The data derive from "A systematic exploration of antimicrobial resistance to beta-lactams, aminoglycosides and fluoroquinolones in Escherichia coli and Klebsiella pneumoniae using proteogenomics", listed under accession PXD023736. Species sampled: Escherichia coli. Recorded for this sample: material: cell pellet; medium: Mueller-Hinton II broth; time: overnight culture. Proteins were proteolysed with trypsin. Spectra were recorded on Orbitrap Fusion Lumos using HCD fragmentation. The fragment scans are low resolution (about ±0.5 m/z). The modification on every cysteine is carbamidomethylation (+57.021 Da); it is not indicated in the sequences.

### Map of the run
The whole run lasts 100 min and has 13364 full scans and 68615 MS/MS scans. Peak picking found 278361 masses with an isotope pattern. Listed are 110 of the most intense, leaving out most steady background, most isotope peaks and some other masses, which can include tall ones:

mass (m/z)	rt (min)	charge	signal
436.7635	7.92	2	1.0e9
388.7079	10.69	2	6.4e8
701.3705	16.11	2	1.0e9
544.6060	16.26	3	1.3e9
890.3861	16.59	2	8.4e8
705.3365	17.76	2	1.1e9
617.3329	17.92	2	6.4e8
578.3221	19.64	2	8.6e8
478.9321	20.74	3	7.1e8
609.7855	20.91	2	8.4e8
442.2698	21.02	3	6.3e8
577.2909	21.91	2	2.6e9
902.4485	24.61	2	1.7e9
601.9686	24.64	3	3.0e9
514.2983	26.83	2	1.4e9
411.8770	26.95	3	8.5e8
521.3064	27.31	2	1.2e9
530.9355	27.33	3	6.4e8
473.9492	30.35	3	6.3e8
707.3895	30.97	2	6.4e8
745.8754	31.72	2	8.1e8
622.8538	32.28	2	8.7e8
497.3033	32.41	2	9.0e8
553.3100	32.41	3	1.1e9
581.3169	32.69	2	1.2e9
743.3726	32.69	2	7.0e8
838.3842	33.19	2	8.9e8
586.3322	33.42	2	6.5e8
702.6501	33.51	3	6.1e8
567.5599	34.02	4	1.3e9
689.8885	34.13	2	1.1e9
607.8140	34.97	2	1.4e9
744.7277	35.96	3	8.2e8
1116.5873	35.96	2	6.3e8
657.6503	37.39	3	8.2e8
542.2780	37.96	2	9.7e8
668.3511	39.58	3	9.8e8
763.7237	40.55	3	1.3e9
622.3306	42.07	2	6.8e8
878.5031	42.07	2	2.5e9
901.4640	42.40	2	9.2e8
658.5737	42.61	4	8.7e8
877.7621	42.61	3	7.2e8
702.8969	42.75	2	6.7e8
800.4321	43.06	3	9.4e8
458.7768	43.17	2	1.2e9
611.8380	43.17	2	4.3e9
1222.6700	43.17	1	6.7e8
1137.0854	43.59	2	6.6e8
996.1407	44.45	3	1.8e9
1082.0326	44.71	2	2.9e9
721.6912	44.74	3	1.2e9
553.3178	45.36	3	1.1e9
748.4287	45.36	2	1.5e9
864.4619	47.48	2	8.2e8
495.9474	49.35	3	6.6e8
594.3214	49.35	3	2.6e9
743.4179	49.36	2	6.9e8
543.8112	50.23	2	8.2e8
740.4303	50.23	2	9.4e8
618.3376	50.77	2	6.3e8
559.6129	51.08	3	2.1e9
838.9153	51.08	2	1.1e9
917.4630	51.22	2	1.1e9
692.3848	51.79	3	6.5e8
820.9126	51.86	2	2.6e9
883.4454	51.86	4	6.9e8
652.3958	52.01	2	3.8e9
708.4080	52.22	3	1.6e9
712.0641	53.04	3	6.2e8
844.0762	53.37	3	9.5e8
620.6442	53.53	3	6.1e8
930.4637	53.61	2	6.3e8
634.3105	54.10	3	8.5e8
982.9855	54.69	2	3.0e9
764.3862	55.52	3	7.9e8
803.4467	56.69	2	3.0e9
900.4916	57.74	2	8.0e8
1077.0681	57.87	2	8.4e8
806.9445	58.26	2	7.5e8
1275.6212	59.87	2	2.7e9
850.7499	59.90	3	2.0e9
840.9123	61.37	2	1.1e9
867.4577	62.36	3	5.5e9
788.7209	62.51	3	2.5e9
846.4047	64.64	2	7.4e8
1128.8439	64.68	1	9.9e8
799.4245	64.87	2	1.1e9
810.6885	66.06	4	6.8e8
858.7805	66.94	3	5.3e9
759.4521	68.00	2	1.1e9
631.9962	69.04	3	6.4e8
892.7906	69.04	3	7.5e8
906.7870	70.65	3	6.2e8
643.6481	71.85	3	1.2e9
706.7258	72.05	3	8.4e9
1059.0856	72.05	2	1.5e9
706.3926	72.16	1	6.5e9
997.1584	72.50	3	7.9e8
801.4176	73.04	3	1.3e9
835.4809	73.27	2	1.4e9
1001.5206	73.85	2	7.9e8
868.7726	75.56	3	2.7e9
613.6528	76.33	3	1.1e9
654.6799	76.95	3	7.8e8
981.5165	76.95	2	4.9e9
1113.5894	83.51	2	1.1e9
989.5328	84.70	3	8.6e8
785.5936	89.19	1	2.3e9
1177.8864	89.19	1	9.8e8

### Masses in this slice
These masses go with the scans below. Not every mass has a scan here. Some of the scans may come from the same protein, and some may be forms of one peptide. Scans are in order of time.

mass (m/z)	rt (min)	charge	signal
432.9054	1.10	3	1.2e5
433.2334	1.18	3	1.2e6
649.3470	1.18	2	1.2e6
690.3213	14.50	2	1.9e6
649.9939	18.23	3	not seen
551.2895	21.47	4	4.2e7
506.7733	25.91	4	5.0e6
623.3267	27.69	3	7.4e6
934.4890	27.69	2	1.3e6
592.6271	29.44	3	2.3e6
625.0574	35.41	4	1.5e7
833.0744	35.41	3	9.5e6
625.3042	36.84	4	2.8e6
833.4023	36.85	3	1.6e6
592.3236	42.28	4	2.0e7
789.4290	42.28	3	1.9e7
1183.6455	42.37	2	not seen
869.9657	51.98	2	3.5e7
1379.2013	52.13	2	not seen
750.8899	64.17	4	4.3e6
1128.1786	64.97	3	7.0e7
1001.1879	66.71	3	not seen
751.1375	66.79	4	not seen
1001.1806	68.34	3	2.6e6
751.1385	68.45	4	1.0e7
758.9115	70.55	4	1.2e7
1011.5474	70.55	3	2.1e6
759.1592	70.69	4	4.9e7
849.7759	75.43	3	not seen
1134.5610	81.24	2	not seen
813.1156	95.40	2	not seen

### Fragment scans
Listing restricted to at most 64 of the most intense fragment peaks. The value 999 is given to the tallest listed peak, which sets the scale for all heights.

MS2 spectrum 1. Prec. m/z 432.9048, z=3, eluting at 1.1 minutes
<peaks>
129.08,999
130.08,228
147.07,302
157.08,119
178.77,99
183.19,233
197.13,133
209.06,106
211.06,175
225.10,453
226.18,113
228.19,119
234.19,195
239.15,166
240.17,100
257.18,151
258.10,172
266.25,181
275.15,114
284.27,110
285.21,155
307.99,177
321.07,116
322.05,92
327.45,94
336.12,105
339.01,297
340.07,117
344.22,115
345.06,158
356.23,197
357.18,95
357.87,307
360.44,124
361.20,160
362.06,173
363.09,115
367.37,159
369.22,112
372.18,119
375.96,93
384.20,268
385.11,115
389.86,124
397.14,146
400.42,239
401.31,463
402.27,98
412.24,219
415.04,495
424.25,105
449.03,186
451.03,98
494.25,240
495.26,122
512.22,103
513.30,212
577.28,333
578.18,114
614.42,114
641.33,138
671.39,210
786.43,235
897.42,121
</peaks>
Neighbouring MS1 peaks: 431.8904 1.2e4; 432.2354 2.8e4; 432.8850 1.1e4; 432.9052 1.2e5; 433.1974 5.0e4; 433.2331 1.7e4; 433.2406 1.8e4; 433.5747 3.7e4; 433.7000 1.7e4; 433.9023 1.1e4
Sequences that fit:
1. KVGVQNGTTHQK | 0.99
Protein: Putative ABC transporter arginine-binding protein 2 (artI, P30859)
Annotated peaks:
- 129.08: y1-H2O
- 147.07: y1
- 228.19: b2
- 275.15: y2
- 285.21: b3
- 356.23: a4
- 412.24: y3
- 513.30: y4
- 614.42: y5
- 671.39: y6

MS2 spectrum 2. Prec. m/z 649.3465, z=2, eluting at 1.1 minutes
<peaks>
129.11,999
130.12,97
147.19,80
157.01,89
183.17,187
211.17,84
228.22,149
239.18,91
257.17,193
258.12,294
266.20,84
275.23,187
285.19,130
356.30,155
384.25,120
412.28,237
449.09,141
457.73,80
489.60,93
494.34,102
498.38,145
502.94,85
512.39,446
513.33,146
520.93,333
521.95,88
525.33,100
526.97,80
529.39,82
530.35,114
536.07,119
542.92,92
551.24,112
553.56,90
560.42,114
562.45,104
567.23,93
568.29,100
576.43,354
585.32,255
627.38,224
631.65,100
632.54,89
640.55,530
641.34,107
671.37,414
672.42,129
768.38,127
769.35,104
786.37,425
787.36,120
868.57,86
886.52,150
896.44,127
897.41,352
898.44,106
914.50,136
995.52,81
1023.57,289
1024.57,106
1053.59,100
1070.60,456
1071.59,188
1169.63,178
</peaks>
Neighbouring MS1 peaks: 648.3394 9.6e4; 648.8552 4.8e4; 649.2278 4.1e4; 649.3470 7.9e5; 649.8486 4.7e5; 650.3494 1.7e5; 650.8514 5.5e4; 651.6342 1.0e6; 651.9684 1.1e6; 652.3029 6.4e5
Relative to scan 1, the neutral mass is about 0.99 Da heavier. Shared peaks include scan 1's b2, b3, y1, y2, y3, y4 and y6.
Sequences that fit:
1. KVGVQN[Deamidated]GTTHQK | 0.98
Protein: Putative ABC transporter arginine-binding protein 2 (artI, P30859)
Annotated peaks:
- 129.11: y1-H2O
- 147.19: y1
- 211.17: b2-NH3
- 228.22: b2
- 257.17: y2-H2O or a3
- 275.23: y2
- 285.19: b3
- 356.30: a4
- 384.25: b4
- 412.28: y3
- 457.73: y8++
- 494.34: b5-H2O
- 512.39: b5
- 513.33: y4
- 536.07: y10++
- 576.43: b11++ or y11-H2O++
- 585.32: y11++
- 627.38: b6
- 640.55: parent-H2O++
- 671.37: y6
- 672.42: y6 isotope
- 768.38: y7-H2O or b8-NH3
- 786.37: y7
- 787.36: y7 isotope
- 868.57: b9-H2O
- 886.52: b9
- 896.44: y8-H2O
- 897.41: y8-NH3
- 898.44: y8-NH3 isotope
- 914.50: y8
- 1023.57: b10
- 1024.57: b10 isotope
- 1070.60: y10
- 1071.59: y10 isotope
- 1169.63: y11

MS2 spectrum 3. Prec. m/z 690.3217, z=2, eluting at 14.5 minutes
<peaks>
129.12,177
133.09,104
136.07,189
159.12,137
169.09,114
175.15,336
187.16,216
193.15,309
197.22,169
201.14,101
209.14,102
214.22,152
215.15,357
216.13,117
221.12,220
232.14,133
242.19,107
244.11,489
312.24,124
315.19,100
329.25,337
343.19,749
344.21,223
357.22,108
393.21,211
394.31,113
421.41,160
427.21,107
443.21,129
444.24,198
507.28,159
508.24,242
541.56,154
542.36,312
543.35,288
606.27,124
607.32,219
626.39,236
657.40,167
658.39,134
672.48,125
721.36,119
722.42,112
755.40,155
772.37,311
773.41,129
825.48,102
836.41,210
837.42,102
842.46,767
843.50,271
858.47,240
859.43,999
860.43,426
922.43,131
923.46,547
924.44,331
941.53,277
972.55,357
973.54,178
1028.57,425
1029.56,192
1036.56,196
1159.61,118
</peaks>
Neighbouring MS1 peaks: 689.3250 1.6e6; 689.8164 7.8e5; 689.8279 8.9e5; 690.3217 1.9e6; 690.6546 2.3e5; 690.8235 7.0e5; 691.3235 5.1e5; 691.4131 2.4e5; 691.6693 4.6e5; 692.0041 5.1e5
Sequences that fit:
1. GYMSVSESNHLR | 0.99
Protein: Biofilm regulator BssR (bssR, P0AAY2)
Annotated peaks:
- 136.07: immonium Y
- 175.15: y1
- 193.15: a2
- 221.12: b2
- 607.32: b6-H2O
- 626.39: y5
- 755.40: y6
- 842.46: y7
- 843.50: y7 isotope
- 941.53: y8
- 1028.57: y9
- 1029.56: y9 isotope
- 1159.61: y10

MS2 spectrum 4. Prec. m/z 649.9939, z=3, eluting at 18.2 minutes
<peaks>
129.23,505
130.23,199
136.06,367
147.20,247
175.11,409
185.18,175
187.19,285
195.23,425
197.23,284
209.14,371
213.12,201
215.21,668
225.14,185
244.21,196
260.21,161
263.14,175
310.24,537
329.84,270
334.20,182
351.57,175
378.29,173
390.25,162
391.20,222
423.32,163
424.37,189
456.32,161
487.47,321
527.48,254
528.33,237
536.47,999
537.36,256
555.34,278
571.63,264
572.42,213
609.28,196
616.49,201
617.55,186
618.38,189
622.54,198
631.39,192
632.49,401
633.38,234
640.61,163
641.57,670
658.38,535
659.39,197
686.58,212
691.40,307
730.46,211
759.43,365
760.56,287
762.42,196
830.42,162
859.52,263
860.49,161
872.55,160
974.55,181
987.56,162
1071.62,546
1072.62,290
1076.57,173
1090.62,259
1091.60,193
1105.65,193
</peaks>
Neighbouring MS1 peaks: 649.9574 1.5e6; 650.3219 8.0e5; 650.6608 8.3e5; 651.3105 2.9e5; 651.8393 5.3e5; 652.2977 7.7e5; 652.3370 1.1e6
Sequences that fit:
1. RVEAVM[Oxidation]AGMDITPEREK | 0.90
2. RVEAVMAGM[Oxidation]DITPEREK | 0.10
The fragments leave the site open.
Protein: Putative ABC transporter arginine-binding protein 2 (artI, P30859)
Annotated peaks for the first candidate:
- 147.20: y1
- 329.84: y5++ or y8+++
- 456.32: b4
- 555.34: b5
- 658.38: y5
- 659.39: y5 isotope
- 759.43: y6
- 830.42: b8
- 872.55: y7
- 987.56: y8
- 1076.57: b10

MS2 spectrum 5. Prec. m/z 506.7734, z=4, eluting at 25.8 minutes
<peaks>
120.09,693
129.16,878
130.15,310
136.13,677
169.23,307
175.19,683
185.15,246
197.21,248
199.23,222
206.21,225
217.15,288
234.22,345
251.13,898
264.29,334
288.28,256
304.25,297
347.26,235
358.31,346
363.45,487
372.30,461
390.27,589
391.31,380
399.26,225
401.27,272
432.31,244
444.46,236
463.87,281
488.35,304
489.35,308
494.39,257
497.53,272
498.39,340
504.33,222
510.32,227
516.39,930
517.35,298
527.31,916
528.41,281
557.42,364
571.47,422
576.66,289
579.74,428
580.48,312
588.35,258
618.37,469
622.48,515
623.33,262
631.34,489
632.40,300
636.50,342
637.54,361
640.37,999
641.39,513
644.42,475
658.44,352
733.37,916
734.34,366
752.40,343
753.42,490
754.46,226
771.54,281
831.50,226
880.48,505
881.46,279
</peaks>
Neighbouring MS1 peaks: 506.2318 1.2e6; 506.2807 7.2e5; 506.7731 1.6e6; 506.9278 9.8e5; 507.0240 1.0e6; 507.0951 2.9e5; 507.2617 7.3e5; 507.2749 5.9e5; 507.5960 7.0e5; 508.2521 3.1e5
Sequences that fit:
1. RLMDKVEN[Deamidated]GNIILHTNR | 0.95
Protein: Thioredoxin reductase (trxB, P0A9P5)
Annotated peaks:
- 129.16: a1
- 175.19: y1
- 372.30: b6++
- 390.27: y3
- 401.27: b3
- 494.39: b8++
- 510.32: y4-NH3 or y9-H2O++
- 516.39: b4
- 517.35: b4 isotope
- 527.31: y4
- 528.41: y4 isotope
- 576.66: y10++
- 579.74: b10++ or b15+++
- 636.50: b11++
- 640.37: y5
- 644.42: b5
- 753.42: y6
- 754.46: y6 isotope

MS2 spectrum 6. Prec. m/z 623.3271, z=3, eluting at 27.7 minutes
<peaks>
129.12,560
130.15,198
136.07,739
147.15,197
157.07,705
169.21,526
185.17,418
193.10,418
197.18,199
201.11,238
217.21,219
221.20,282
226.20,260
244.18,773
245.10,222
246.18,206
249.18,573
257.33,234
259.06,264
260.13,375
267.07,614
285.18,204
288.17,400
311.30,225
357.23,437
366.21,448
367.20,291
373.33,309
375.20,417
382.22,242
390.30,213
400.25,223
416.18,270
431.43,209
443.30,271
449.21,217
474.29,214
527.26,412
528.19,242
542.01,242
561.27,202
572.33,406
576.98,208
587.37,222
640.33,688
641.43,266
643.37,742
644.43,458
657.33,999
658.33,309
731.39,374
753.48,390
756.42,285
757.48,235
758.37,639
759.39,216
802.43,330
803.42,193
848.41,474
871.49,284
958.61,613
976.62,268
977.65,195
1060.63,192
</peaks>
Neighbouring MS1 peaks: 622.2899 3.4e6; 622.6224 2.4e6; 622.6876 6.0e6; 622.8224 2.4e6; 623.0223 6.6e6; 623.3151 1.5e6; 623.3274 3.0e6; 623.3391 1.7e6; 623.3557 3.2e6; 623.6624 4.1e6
Against scan 5, this peptide measures about 156.11 Da lighter. Shared peaks include scan 5's y3, y4, y5, y6 and y10++. Shifted by that mass, divided by the ion's charge: that scan's b8++ to 416.18 (b7++ here).
Sequences that fit:
1. LMDKVEN[Deamidated]GNIILHTNR | 0.95
Protein: Thioredoxin reductase (trxB, P0A9P5)
Annotated peaks:
- 157.07: y1-H2O
- 217.21: a2
- 390.30: y3
- 416.18: b7++
- 527.26: y4
- 542.01: y14+++
- 576.98: y10++
- 587.37: b5
- 640.33: y5
- 753.48: y6

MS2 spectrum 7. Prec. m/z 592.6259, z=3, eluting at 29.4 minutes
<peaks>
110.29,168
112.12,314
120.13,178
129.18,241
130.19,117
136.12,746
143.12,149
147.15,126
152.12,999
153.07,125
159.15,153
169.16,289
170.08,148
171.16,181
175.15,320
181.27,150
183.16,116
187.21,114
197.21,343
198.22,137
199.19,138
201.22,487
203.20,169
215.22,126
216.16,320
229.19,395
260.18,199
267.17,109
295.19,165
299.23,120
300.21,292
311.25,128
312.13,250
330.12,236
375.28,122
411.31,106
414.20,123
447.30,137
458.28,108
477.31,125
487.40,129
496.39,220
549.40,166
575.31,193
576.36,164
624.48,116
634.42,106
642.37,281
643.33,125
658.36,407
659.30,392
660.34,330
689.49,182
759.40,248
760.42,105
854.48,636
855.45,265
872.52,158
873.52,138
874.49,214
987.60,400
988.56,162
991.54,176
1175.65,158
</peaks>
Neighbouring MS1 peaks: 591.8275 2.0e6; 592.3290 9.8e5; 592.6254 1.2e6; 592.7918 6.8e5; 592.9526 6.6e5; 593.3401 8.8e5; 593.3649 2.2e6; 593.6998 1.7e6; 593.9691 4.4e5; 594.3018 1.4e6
Compared with scan 4, this peptide measures about 172.10 Da lighter. Shared peaks include that scan's y1, y6, y7 and y8.
Sequences that fit:
1. VEAVMAGMDITPEREK | 0.99
Protein: Putative ABC transporter arginine-binding protein 2 (artI, P30859)
Annotated peaks:
- 129.18: y1-H2O
- 147.15: y1
- 201.22: a2
- 229.19: b2
- 300.21: b3
- 658.36: y5 or b7
- 689.49: y12++
- 759.40: y6
- 760.42: y6 isotope
- 854.48: y7-H2O
- 872.52: y7
- 987.60: y8
- 988.56: y8 isotope
- 1175.65: y10

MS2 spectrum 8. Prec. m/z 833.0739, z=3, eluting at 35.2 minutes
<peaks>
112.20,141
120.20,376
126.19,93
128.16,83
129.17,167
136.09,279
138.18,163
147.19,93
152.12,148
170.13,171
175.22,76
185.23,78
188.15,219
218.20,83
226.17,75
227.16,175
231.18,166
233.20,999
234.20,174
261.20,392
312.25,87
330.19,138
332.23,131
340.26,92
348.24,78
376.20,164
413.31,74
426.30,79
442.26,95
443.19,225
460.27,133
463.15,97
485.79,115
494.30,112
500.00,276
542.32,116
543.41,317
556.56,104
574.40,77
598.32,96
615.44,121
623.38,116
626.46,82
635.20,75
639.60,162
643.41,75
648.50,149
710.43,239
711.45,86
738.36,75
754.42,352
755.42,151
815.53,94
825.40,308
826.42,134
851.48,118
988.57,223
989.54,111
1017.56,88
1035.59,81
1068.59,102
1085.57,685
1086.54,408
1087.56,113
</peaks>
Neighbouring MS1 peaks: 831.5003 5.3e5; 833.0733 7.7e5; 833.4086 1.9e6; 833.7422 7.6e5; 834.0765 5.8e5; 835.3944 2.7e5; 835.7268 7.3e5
Sequences that fit:
1. FIMDKHPEITTVPYDSYQNAK | 0.99
Protein: Putative ABC transporter arginine-binding protein 2 (artI, P30859)
Annotated peaks:
- 120.20: immonium F
- 129.17: y1-H2O
- 136.09: immonium Y
- 147.19: y1
- 218.20: y2
- 233.20: a2
- 261.20: b2
- 312.25: y5++
- 332.23: y3
- 413.31: y7++
- 426.30: b7-H2O++
- 460.27: y4
- 500.00: b8++
- 543.41: y9++
- 556.56: b9++
- 623.38: y5
- 643.41: y11++
- 648.50: b11-H2O++
- 710.43: y6
- 711.45: y6 isotope
- 754.42: b6-H2O
- 825.40: y7
- 826.42: y7 isotope
- 851.48: b7-H2O
- 988.57: y8
- 989.54: y8 isotope
- 1085.57: y9
- 1086.54: y9 isotope

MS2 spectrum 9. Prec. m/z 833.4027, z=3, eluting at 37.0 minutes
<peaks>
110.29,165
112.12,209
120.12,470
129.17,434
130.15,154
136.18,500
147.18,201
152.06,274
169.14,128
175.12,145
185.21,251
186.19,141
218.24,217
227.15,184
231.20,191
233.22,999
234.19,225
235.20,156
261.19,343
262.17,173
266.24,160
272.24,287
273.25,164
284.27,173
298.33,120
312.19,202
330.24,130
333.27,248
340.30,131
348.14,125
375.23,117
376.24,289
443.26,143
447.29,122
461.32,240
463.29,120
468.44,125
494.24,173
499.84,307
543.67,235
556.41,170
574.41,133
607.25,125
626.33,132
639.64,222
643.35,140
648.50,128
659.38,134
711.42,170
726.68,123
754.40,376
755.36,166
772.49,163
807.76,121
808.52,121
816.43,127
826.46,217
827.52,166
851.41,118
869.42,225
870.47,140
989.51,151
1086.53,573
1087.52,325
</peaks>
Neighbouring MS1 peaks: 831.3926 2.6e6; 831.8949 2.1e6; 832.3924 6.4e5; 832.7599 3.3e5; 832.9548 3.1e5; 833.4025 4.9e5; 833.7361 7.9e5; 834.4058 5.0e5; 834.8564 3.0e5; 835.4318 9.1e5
Against scan 8, this peptide measures about 0.99 Da heavier. The peaks in common include that scan's b2, b8++, b9++, y1 and y2.
Sequences that fit:
1. FIMDKHPEITTVPYDSYQN[Deamidated]AK | 0.95
Protein: Putative ABC transporter arginine-binding protein 2 (artI, P30859)
Annotated peaks:
- 120.12: immonium F
- 129.17: y1-H2O
- 136.18: immonium Y
- 147.18: y1
- 218.24: y2
- 231.20: y4++
- 233.22: a2
- 261.19: b2
- 333.27: y3
- 443.26: y4-H2O
- 461.32: y4
- 499.84: b8++
- 556.41: b9++
- 648.50: b11-H2O++
- 711.42: y6
- 754.40: b6-H2O
- 755.36: b6-H2O isotope
- 772.49: b6
- 826.46: y7
- 869.42: b7
- 870.47: b7 isotope
- 989.51: y8
- 1086.53: y9
- 1087.52: y9 isotope

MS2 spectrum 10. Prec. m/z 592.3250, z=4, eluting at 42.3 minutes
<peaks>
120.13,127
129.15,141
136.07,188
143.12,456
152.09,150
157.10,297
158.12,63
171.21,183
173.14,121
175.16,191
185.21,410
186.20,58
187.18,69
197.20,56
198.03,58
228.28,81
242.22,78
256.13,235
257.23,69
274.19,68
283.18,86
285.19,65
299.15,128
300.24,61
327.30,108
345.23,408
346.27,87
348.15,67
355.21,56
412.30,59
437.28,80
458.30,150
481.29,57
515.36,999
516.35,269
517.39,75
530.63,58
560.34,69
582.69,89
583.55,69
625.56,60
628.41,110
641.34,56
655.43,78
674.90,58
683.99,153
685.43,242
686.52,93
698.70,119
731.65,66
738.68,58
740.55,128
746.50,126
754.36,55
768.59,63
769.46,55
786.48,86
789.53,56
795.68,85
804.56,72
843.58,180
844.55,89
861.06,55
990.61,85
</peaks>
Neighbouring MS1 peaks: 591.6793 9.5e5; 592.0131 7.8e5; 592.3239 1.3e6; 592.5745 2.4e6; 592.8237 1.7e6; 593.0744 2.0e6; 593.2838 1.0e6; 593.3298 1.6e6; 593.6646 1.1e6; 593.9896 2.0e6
Sequences that fit:
1. LAAVGDKVTDKDYFGTGLGIAVR | 0.99
Protein: Putative ABC transporter arginine-binding protein 2 (artI, P30859)
Annotated peaks:
- 120.13: immonium F
- 136.07: immonium Y
- 157.10: a2 or y1-H2O
- 173.14: y3++
- 175.16: y1
- 185.21: b2
- 256.13: b3
- 274.19: y2
- 327.30: y3-H2O or a4
- 345.23: y3
- 355.21: b4
- 412.30: b5
- 458.30: y4
- 515.36: y5
- 516.35: y5 isotope
- 628.41: y6
- 655.43: b7
- 685.43: y7
- 686.52: y7 isotope
- 754.36: b8
- 786.48: y8
- 843.58: y9
- 844.55: y9 isotope
- 861.06: b17-H2O++
- 990.61: y10

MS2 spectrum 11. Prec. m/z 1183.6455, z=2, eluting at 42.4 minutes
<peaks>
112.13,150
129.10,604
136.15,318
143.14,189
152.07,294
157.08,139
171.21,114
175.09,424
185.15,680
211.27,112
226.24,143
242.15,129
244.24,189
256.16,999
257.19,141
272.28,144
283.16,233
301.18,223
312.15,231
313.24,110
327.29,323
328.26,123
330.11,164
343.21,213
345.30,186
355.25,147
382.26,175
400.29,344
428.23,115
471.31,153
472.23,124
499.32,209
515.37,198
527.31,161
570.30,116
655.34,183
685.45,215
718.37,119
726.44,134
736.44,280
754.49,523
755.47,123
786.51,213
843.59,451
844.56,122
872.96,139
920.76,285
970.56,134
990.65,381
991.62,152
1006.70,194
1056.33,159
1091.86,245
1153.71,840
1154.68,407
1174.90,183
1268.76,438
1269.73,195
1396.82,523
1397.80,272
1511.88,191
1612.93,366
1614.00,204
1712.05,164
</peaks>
The same neutral mass as scan 10, at another charge and at about the same time. Shared peaks include scan 10's b8, y1, y3, y5, y7, y8, y9 and y10.
Sequences that fit:
1. LAAVGDKVTDKDYFGTGLGIAVR | 0.99
Protein: Putative ABC transporter arginine-binding protein 2 (artI, P30859)
Annotated peaks:
- 136.15: immonium Y
- 157.08: y1-H2O or a2
- 175.09: y1
- 185.15: b2
- 256.16: b3
- 327.29: y3-H2O or a4
- 345.30: y3
- 355.25: b4
- 499.32: a6
- 515.37: y5
- 527.31: b6
- 655.34: b7
- 685.45: y7
- 726.44: a8
- 736.44: b8-H2O
- 754.49: b8
- 755.47: b8 isotope
- 786.51: y8
- 843.59: y9
- 844.56: y9 isotope
- 920.76: y17++
- 970.56: b10
- 990.65: y10
- 991.62: y10 isotope
- 1006.70: y19++
- 1056.33: y20++
- 1091.86: y21++
- 1153.71: y11
- 1154.68: y11 isotope
- 1174.90: parent-H2O++
- 1268.76: y12
- 1269.73: y12 isotope
- 1396.82: y13
- 1397.80: y13 isotope
- 1511.88: y14
- 1612.93: y15
- 1614.00: y15 isotope
- 1712.05: y16

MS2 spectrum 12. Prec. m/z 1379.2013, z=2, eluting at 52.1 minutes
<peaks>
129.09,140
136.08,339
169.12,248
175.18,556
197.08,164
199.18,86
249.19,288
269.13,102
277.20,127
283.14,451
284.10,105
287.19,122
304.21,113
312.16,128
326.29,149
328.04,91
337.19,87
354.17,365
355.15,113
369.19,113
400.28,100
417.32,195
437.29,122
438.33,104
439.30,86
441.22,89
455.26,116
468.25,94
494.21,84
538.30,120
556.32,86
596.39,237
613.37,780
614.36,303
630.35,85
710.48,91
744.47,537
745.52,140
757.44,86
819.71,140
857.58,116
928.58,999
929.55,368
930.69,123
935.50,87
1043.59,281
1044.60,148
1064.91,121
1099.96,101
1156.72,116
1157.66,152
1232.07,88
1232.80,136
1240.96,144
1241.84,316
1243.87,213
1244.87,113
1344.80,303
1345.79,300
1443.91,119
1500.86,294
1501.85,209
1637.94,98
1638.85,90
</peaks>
Sequences that fit:
1. LYPANATTNSSHGVTSIDAIMPVLER | 0.99
Protein: Dihydroorotase (pyrC, P05020)
Annotated peaks:
- 136.08: immonium Y
- 175.18: y1
- 249.19: a2
- 277.20: b2
- 287.19: y2-NH3
- 304.21: y2
- 400.28: y3-NH3
- 417.32: y3
- 596.39: y5-NH3
- 613.37: y5
- 614.36: y5 isotope
- 630.35: b6
- 744.47: y6
- 745.52: y6 isotope
- 819.71: y15++
- 857.58: y7
- 928.58: y8
- 929.55: y8 isotope
- 1043.59: y9
- 1044.60: y9 isotope
- 1156.72: y10
- 1243.87: y11
- 1244.87: y11 isotope
- 1344.80: y12
- 1345.79: y12 isotope
- 1443.91: y13
- 1500.86: y14
- 1501.85: y14 isotope
- 1637.94: y15
- 1638.85: y15 isotope

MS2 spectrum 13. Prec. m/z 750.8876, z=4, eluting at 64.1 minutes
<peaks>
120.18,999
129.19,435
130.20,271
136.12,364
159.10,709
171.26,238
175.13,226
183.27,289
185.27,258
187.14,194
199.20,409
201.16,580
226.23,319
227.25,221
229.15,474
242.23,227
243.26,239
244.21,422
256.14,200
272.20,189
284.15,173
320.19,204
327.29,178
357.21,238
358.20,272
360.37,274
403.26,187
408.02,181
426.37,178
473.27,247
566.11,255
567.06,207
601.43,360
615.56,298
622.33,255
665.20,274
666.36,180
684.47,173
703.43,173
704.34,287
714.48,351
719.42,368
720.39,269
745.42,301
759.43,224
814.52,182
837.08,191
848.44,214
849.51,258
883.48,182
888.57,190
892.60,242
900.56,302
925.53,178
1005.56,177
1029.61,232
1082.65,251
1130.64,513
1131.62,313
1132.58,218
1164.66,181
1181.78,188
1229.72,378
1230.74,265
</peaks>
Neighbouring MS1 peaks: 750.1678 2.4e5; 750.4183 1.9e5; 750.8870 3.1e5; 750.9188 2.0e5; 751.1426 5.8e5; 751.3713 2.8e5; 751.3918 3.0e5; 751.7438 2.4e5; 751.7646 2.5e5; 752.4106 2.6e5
Sequences that fit:
1. LDLQNGRIDGVFGDTAVVTEWLKDNPK | 0.90
Protein: Putative ABC transporter arginine-binding protein 2 (artI, P30859)
Annotated peaks:
- 120.18: immonium F
- 129.19: y1-H2O
- 159.10: immonium W
- 201.16: a2
- 226.23: y2-H2O
- 229.15: b2
- 244.21: y2
- 358.20: y3
- 473.27: y4
- 601.43: y5
- 615.56: y10++
- 665.20: b12++ or y11++
- 684.47: b13-H2O++
- 714.48: y6
- 837.08: b16++ or y15++
- 883.48: y7-NH3
- 892.60: b8-H2O
- 900.56: y7
- 1029.61: y8
- 1082.65: b10
- 1130.64: y9
- 1131.62: y9 isotope
- 1164.66: b11-NH3
- 1181.78: b11
- 1229.72: y10
- 1230.74: y10 isotope

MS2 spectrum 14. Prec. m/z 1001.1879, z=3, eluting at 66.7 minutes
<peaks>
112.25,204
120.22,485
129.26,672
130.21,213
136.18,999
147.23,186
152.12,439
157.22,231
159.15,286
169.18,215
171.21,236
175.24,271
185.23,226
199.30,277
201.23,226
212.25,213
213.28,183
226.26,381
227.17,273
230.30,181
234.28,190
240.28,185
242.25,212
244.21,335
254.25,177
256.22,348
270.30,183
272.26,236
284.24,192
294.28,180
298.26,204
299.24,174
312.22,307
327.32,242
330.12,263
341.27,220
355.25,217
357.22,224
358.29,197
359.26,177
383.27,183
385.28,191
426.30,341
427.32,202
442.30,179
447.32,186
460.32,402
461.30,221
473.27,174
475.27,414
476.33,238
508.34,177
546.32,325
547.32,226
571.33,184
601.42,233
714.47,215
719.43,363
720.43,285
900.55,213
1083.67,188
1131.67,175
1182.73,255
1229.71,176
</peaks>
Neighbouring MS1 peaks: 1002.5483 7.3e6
Relative to scan 13, this peptide measures about 1.02 Da heavier. Recurring here: that scan's y2, y4, y5, y6, y7 and y10.
Sequences that fit:
1. LDLQN[Deamidated]GRIDGVFGDTAVVTEWLKDNPK | 0.55
2. LDLQNGRIDGVFGDTAVVTEWLKDNPK isolated at M+1 | 0.25
3. something else | 0.20
Protein: Putative ABC transporter arginine-binding protein 2 (artI, P30859), if the peptide is right
Annotated peaks for the first candidate:
- 120.22: immonium F
- 129.26: y1-H2O
- 147.23: y1
- 159.15: immonium W
- 201.23: a2
- 226.26: y2-H2O
- 244.21: y2
- 341.27: y3-NH3
- 473.27: y4
- 601.42: y5
- 714.47: y6
- 900.55: y7
- 1083.67: b10
- 1182.73: b11
- 1229.71: y10

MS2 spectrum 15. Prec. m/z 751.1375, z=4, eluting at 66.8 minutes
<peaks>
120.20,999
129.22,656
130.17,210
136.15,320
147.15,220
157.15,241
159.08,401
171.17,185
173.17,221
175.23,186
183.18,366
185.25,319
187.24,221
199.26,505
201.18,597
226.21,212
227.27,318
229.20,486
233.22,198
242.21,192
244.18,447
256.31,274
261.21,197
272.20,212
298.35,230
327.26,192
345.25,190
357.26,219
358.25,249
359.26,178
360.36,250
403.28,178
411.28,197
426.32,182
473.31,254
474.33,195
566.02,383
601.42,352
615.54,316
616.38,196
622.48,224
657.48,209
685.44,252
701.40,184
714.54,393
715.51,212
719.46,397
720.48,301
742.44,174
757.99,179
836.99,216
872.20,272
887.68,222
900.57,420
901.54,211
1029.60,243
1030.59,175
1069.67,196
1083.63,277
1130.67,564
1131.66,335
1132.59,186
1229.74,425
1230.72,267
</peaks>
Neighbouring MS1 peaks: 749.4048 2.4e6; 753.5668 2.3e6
Compared with scan 13, the neutral mass is about 1.00 Da heavier. The peaks in common include scan 13's y4, y5, y6, y7, y8, y9, y10 and y10++.
Sequences that fit:
1. LDLQN[Deamidated]GRIDGVFGDTAVVTEWLKDNPK | 0.80
2. LDLQ[Deamidated]NGRIDGVFGDTAVVTEWLKDNPK | 0.05
3. something else | 0.15
The fragments leave the site open.
Protein: Putative ABC transporter arginine-binding protein 2 (artI, P30859)
Annotated peaks for the first candidate:
- 120.20: immonium F
- 129.22: y1-H2O
- 147.15: y1
- 159.08: immonium W
- 201.18: a2
- 226.21: y2-H2O
- 229.20: b2
- 244.18: y2
- 358.25: y3
- 473.31: y4
- 566.02: y9++
- 601.42: y5
- 615.54: y10++
- 714.54: y6
- 715.51: y6 isotope
- 836.99: y15++
- 900.57: y7
- 901.54: y7 isotope
- 1029.60: y8
- 1030.59: y8 isotope
- 1083.63: b10
- 1130.67: y9
- 1131.66: y9 isotope
- 1229.74: y10
- 1230.72: y10 isotope

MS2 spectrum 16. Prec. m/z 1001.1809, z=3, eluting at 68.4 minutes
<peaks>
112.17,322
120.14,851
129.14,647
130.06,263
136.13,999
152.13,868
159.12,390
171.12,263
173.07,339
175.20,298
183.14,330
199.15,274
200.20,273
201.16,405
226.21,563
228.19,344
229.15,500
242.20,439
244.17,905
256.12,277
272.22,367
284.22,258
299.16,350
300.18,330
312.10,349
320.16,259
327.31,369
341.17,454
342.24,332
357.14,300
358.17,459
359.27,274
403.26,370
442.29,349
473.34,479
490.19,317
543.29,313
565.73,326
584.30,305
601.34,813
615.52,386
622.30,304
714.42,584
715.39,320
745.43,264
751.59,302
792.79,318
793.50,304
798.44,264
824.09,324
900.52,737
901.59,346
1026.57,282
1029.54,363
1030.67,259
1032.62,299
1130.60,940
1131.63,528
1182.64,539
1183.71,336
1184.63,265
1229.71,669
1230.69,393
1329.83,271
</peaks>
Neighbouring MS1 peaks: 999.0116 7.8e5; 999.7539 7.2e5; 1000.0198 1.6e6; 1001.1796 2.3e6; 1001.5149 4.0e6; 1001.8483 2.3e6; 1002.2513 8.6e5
Compared with scan 13, the neutral mass is about 1.00 Da heavier. Shared peaks include scan 13's y4, y5, y6, y7, y8, y9, y10 and y10++.
Sequences that fit:
1. LDLQN[Deamidated]GRIDGVFGDTAVVTEWLKDNPK | 0.80
2. LDLQ[Deamidated]NGRIDGVFGDTAVVTEWLKDNPK | 0.05
The fragments leave the site open.
Protein: Putative ABC transporter arginine-binding protein 2 (artI, P30859)
Annotated peaks for the first candidate:
- 120.14: immonium F
- 129.14: y1-H2O
- 159.12: immonium W
- 201.16: a2
- 226.21: y2-H2O
- 229.15: b2
- 244.17: y2
- 358.17: y3
- 473.34: y4
- 601.34: y5
- 615.52: y10++
- 714.42: y6
- 715.39: y6 isotope
- 751.59: b14++
- 798.44: b7
- 900.52: y7
- 901.59: y7 isotope
- 1026.57: b9
- 1029.54: y8
- 1030.67: y8 isotope
- 1130.60: y9
- 1131.63: y9 isotope
- 1182.64: b11
- 1183.71: b11 isotope
- 1229.71: y10
- 1230.69: y10 isotope
- 1329.83: b12

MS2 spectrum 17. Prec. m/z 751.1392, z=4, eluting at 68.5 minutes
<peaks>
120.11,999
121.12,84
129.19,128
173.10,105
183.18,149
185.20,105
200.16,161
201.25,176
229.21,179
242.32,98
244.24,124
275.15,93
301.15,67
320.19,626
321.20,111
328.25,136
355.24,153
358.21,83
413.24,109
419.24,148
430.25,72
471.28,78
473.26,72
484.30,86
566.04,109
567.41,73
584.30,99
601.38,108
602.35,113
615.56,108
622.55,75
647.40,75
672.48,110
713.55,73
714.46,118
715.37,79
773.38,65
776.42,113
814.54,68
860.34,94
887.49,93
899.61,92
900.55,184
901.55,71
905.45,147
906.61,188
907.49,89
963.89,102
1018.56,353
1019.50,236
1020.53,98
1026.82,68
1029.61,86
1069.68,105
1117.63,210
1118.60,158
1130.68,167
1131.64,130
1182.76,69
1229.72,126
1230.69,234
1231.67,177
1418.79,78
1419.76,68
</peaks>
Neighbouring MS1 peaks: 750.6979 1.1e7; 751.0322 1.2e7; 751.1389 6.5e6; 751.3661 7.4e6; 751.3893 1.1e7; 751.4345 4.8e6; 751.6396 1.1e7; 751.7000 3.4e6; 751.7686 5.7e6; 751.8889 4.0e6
Relative to scan 13, the neutral mass is about 1.01 Da heavier. The peaks in common include scan 13's y4, y5, y6, y7, y8, y9, y10 and y10++.
Sequences that fit:
1. LDLQN[Deamidated]GRIDGVFGDTAVVTEWLKDNPK | 0.65
2. LDLQ[Deamidated]NGRIDGVFGDTAVVTEWLKDNPK | 0.15
3. LDLQNGR[Deamidated]IDGVFGDTAVVTEWLKDNPK | 0.05
4. something else | 0.15
The fragments leave the site open.
Protein: Putative ABC transporter arginine-binding protein 2 (artI, P30859)
Annotated peaks for the first candidate:
- 120.11: immonium F
- 129.19: y1-H2O
- 201.25: a2
- 229.21: b2
- 244.24: y2
- 301.15: y5++
- 358.21: y3
- 473.26: y4
- 566.04: y9++
- 567.41: b5-H2O
- 584.30: y5-NH3
- 601.38: y5
- 615.56: y10++
- 714.46: y6
- 900.55: y7
- 963.89: y26+++
- 1029.61: y8
- 1130.68: y9
- 1131.64: y9 isotope
- 1182.76: b11
- 1229.72: y10

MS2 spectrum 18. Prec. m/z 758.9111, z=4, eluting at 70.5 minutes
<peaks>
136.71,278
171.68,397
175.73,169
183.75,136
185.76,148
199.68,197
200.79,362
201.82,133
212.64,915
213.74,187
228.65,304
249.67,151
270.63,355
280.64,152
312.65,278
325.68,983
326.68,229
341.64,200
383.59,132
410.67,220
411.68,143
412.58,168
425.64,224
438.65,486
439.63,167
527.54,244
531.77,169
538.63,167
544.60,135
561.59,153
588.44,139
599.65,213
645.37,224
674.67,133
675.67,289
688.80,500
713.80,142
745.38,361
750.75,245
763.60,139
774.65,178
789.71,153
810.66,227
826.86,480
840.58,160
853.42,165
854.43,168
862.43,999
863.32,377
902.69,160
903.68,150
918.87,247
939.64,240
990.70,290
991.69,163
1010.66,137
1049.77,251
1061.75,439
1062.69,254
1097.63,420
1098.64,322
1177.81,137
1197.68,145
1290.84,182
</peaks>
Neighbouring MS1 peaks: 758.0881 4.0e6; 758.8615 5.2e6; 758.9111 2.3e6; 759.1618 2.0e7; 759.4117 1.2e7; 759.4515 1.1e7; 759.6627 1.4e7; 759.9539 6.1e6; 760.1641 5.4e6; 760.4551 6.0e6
Sequences that fit:
1. VAVIGGGNTAVEEALYLSNIASEVHLIHR | 0.99
Protein: Thioredoxin reductase (trxB, P0A9P5)
Annotated peaks:
- 383.59: b4
- 425.64: y3
- 531.77: y9++
- 538.63: y4
- 675.67: y5
- 688.80: y12++
- 745.38: y13++
- 774.65: y6
- 826.86: y14++
- 840.58: b10
- 918.87: y16++
- 939.64: b11
- 990.70: y8
- 991.69: y8 isotope
- 1061.75: y9
- 1062.69: y9 isotope
- 1197.68: b13

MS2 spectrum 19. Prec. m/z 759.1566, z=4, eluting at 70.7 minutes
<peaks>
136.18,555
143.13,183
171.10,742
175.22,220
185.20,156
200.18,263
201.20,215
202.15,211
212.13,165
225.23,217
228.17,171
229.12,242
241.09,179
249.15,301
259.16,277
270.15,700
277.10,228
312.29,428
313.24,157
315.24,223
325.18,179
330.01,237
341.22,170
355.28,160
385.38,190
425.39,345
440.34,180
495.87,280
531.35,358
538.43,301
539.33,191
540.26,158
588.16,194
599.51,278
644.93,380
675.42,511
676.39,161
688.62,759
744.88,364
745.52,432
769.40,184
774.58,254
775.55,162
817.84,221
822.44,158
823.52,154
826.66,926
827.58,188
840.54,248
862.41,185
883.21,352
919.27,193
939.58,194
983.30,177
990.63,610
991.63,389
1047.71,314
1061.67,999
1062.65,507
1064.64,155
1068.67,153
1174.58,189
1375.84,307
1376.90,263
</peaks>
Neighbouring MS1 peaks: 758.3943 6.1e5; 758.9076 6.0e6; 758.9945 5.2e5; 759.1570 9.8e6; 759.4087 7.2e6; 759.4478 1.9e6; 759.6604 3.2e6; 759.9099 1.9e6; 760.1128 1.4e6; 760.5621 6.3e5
Sequences that fit:
1. VAVIGGGNTAVEEALYLSN[Deamidated]IASEVHLIHR | 0.40
2. VAVIGGGNTAVEEALYLSNIASEVHLIHR isolated at M+1 | 0.30
3. something else | 0.30
Either deamidation, or the instrument picked a heavier isotope.
Protein: Thioredoxin reductase (trxB, P0A9P5), if the peptide is right
Annotated peaks for the first candidate:
- 136.18: immonium Y
- 143.13: a2
- 171.10: b2
- 175.22: y1
- 270.15: b3
- 312.29: y2
- 425.39: y3
- 440.34: b5
- 495.87: y8++
- 531.35: y9++
- 538.43: y4
- 588.16: y10++
- 599.51: b13++
- 675.42: y5
- 676.39: y5 isotope
- 745.52: y13++
- 769.40: b9
- 774.58: y6
- 775.55: y6 isotope
- 822.44: b10-H2O
- 840.54: b10
- 919.27: y16++
- 939.58: b11
- 990.63: y8
- 991.63: y8 isotope
- 1061.67: y9
- 1062.65: y9 isotope
- 1068.67: b12

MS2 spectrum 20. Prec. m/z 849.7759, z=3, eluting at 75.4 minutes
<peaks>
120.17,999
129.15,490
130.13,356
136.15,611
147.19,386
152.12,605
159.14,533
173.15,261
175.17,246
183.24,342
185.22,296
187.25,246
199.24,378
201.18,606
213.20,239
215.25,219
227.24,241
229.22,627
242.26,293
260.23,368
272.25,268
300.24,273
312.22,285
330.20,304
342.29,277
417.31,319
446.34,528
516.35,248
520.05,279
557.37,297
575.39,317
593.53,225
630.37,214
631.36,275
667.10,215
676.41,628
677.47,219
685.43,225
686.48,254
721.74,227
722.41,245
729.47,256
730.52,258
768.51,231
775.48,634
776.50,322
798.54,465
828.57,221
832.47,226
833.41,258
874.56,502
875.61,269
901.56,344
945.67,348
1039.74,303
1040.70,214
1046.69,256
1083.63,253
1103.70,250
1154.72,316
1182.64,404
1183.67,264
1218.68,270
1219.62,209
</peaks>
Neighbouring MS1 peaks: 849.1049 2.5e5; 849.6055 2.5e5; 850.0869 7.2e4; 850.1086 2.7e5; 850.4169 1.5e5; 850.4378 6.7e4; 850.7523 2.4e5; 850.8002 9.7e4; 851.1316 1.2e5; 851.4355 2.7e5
Sequences that fit:
1. LDLQN[Deamidated]GRIDGVFGDTAVVTEWLK | 0.90
Protein: Putative ABC transporter arginine-binding protein 2 (artI, P30859)
Annotated peaks:
- 120.17: immonium F
- 129.15: y1-H2O
- 147.19: y1
- 159.14: immonium W
- 201.18: a2
- 229.22: b2
- 242.26: y2-H2O
- 260.23: y2
- 342.29: b3
- 446.34: y3
- 557.37: y4-H2O or a5
- 575.39: y4
- 676.41: y5
- 677.47: y5 isotope
- 775.48: y6
- 776.50: y6 isotope
- 798.54: b7
- 828.57: b16-H2O++
- 874.56: y7
- 945.67: y8
- 1039.74: y19++
- 1046.69: y9
- 1083.63: b10
- 1103.70: y20++
- 1182.64: b11
- 1183.67: b11 isotope
- 1218.68: y11
- 1219.62: y11 isotope

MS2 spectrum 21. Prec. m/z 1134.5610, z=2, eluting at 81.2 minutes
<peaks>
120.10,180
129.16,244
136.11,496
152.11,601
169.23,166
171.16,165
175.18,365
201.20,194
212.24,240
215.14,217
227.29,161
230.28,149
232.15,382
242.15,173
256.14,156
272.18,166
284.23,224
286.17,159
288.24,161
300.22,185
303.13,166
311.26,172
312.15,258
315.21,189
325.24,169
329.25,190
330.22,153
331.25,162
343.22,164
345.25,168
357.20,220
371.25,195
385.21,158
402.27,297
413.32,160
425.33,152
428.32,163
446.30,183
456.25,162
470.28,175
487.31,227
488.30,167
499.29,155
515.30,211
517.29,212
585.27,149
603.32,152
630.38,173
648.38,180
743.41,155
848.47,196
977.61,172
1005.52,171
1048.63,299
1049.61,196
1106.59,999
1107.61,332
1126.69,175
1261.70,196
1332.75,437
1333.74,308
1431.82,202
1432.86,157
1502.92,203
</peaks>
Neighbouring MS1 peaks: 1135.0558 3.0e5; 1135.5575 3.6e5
Sequences that fit:
1. ACATSFQAVANVAESLMAGTIR | 0.99
Protein: 3-ketoacyl-CoA thiolase FadI (fadI, P76503)
Annotated peaks:
- 120.10: immonium F
- 175.18: y1
- 232.15: b2
- 288.24: y2
- 303.13: b3
- 371.25: y3-H2O
- 428.32: y4-H2O
- 446.30: y4
- 517.29: y5
- 630.38: y6-H2O
- 648.38: y6
- 848.47: y8
- 977.61: y9
- 1048.63: y10
- 1049.61: y10 isotope
- 1261.70: y12
- 1332.75: y13
- 1333.74: y13 isotope
- 1431.82: y14
- 1432.86: y14 isotope
- 1502.92: y15

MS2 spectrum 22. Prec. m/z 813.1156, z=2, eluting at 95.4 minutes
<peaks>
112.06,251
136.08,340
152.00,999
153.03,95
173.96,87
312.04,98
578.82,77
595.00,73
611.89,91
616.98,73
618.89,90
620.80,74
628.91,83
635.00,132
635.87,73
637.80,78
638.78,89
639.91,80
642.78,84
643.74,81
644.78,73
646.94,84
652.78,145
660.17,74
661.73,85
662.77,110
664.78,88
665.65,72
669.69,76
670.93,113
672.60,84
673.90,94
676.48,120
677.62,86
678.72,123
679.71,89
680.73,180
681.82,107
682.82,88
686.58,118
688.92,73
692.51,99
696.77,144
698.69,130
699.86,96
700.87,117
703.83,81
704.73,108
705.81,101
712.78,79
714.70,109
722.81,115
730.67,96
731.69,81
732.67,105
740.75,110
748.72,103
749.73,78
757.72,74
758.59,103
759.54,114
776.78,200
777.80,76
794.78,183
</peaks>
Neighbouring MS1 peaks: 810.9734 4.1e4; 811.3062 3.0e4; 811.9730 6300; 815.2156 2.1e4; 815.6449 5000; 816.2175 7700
Sequences that fit: not identified

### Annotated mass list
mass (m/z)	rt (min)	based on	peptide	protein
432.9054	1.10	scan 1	KVGVQNGTTHQK	artI
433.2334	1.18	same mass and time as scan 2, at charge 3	KVGVQN[Deamidated]GTTHQK	artI
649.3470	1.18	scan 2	KVGVQN[Deamidated]GTTHQK	artI
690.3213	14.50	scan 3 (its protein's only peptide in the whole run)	GYMSVSESNHLR	bssR (rests on one peptide)
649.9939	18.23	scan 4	RVEAVM[Oxidation]AGMDITPEREK (site uncertain)	artI
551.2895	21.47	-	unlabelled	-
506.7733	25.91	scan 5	RLMDKVEN[Deamidated]GNIILHTNR	trxB
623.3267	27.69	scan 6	LMDKVEN[Deamidated]GNIILHTNR	trxB
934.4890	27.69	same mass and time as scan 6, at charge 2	LMDKVEN[Deamidated]GNIILHTNR	trxB
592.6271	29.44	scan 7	VEAVMAGMDITPEREK	artI
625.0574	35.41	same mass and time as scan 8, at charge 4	FIMDKHPEITTVPYDSYQNAK	artI
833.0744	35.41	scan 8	FIMDKHPEITTVPYDSYQNAK	artI
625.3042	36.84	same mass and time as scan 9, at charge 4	FIMDKHPEITTVPYDSYQN[Deamidated]AK	artI
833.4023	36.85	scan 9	FIMDKHPEITTVPYDSYQN[Deamidated]AK	artI
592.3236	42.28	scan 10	LAAVGDKVTDKDYFGTGLGIAVR	artI
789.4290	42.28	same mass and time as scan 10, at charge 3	LAAVGDKVTDKDYFGTGLGIAVR	artI
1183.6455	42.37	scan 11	LAAVGDKVTDKDYFGTGLGIAVR	artI
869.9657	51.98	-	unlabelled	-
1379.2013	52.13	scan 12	LYPANATTNSSHGVTSIDAIMPVLER	pyrC
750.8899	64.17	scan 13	LDLQNGRIDGVFGDTAVVTEWLKDNPK	artI
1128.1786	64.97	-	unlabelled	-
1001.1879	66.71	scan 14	LDLQN[Deamidated]GRIDGVFGDTAVVTEWLKDNPK (uncertain)	artI, if the peptide is right
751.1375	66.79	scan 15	LDLQN[Deamidated]GRIDGVFGDTAVVTEWLKDNPK (site uncertain)	artI
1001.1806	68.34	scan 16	LDLQN[Deamidated]GRIDGVFGDTAVVTEWLKDNPK (site uncertain)	artI
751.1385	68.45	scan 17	LDLQN[Deamidated]GRIDGVFGDTAVVTEWLKDNPK (site uncertain)	artI
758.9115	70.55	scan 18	VAVIGGGNTAVEEALYLSNIASEVHLIHR	trxB
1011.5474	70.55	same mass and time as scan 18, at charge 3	VAVIGGGNTAVEEALYLSNIASEVHLIHR	trxB
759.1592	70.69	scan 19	VAVIGGGNTAVEEALYLSN[Deamidated]IASEVHLIHR (only a guess)	trxB, if the peptide is right
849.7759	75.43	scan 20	LDLQN[Deamidated]GRIDGVFGDTAVVTEWLK	artI
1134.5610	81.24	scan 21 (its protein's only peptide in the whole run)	ACATSFQAVANVAESLMAGTIR	fadI (rests on one peptide)
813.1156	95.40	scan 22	unlabelled	-

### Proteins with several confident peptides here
- Scans 1, 2, 4, 7, 8, 9, 10, 11, 13, 15, 16, 17 and 20: 7 peptides of Putative ABC transporter arginine-binding protein 2 (artI, P30859). These scans cover residues 80-96 and 128-210 of its 243 residues. Scan 14 may belong here too.
- Scans 5, 6 and 18: 3 peptides of Thioredoxin reductase (trxB, P0A9P5). These scans cover residues 149-177 and 190-206 of its 321 residues. Scan 19 may belong here too.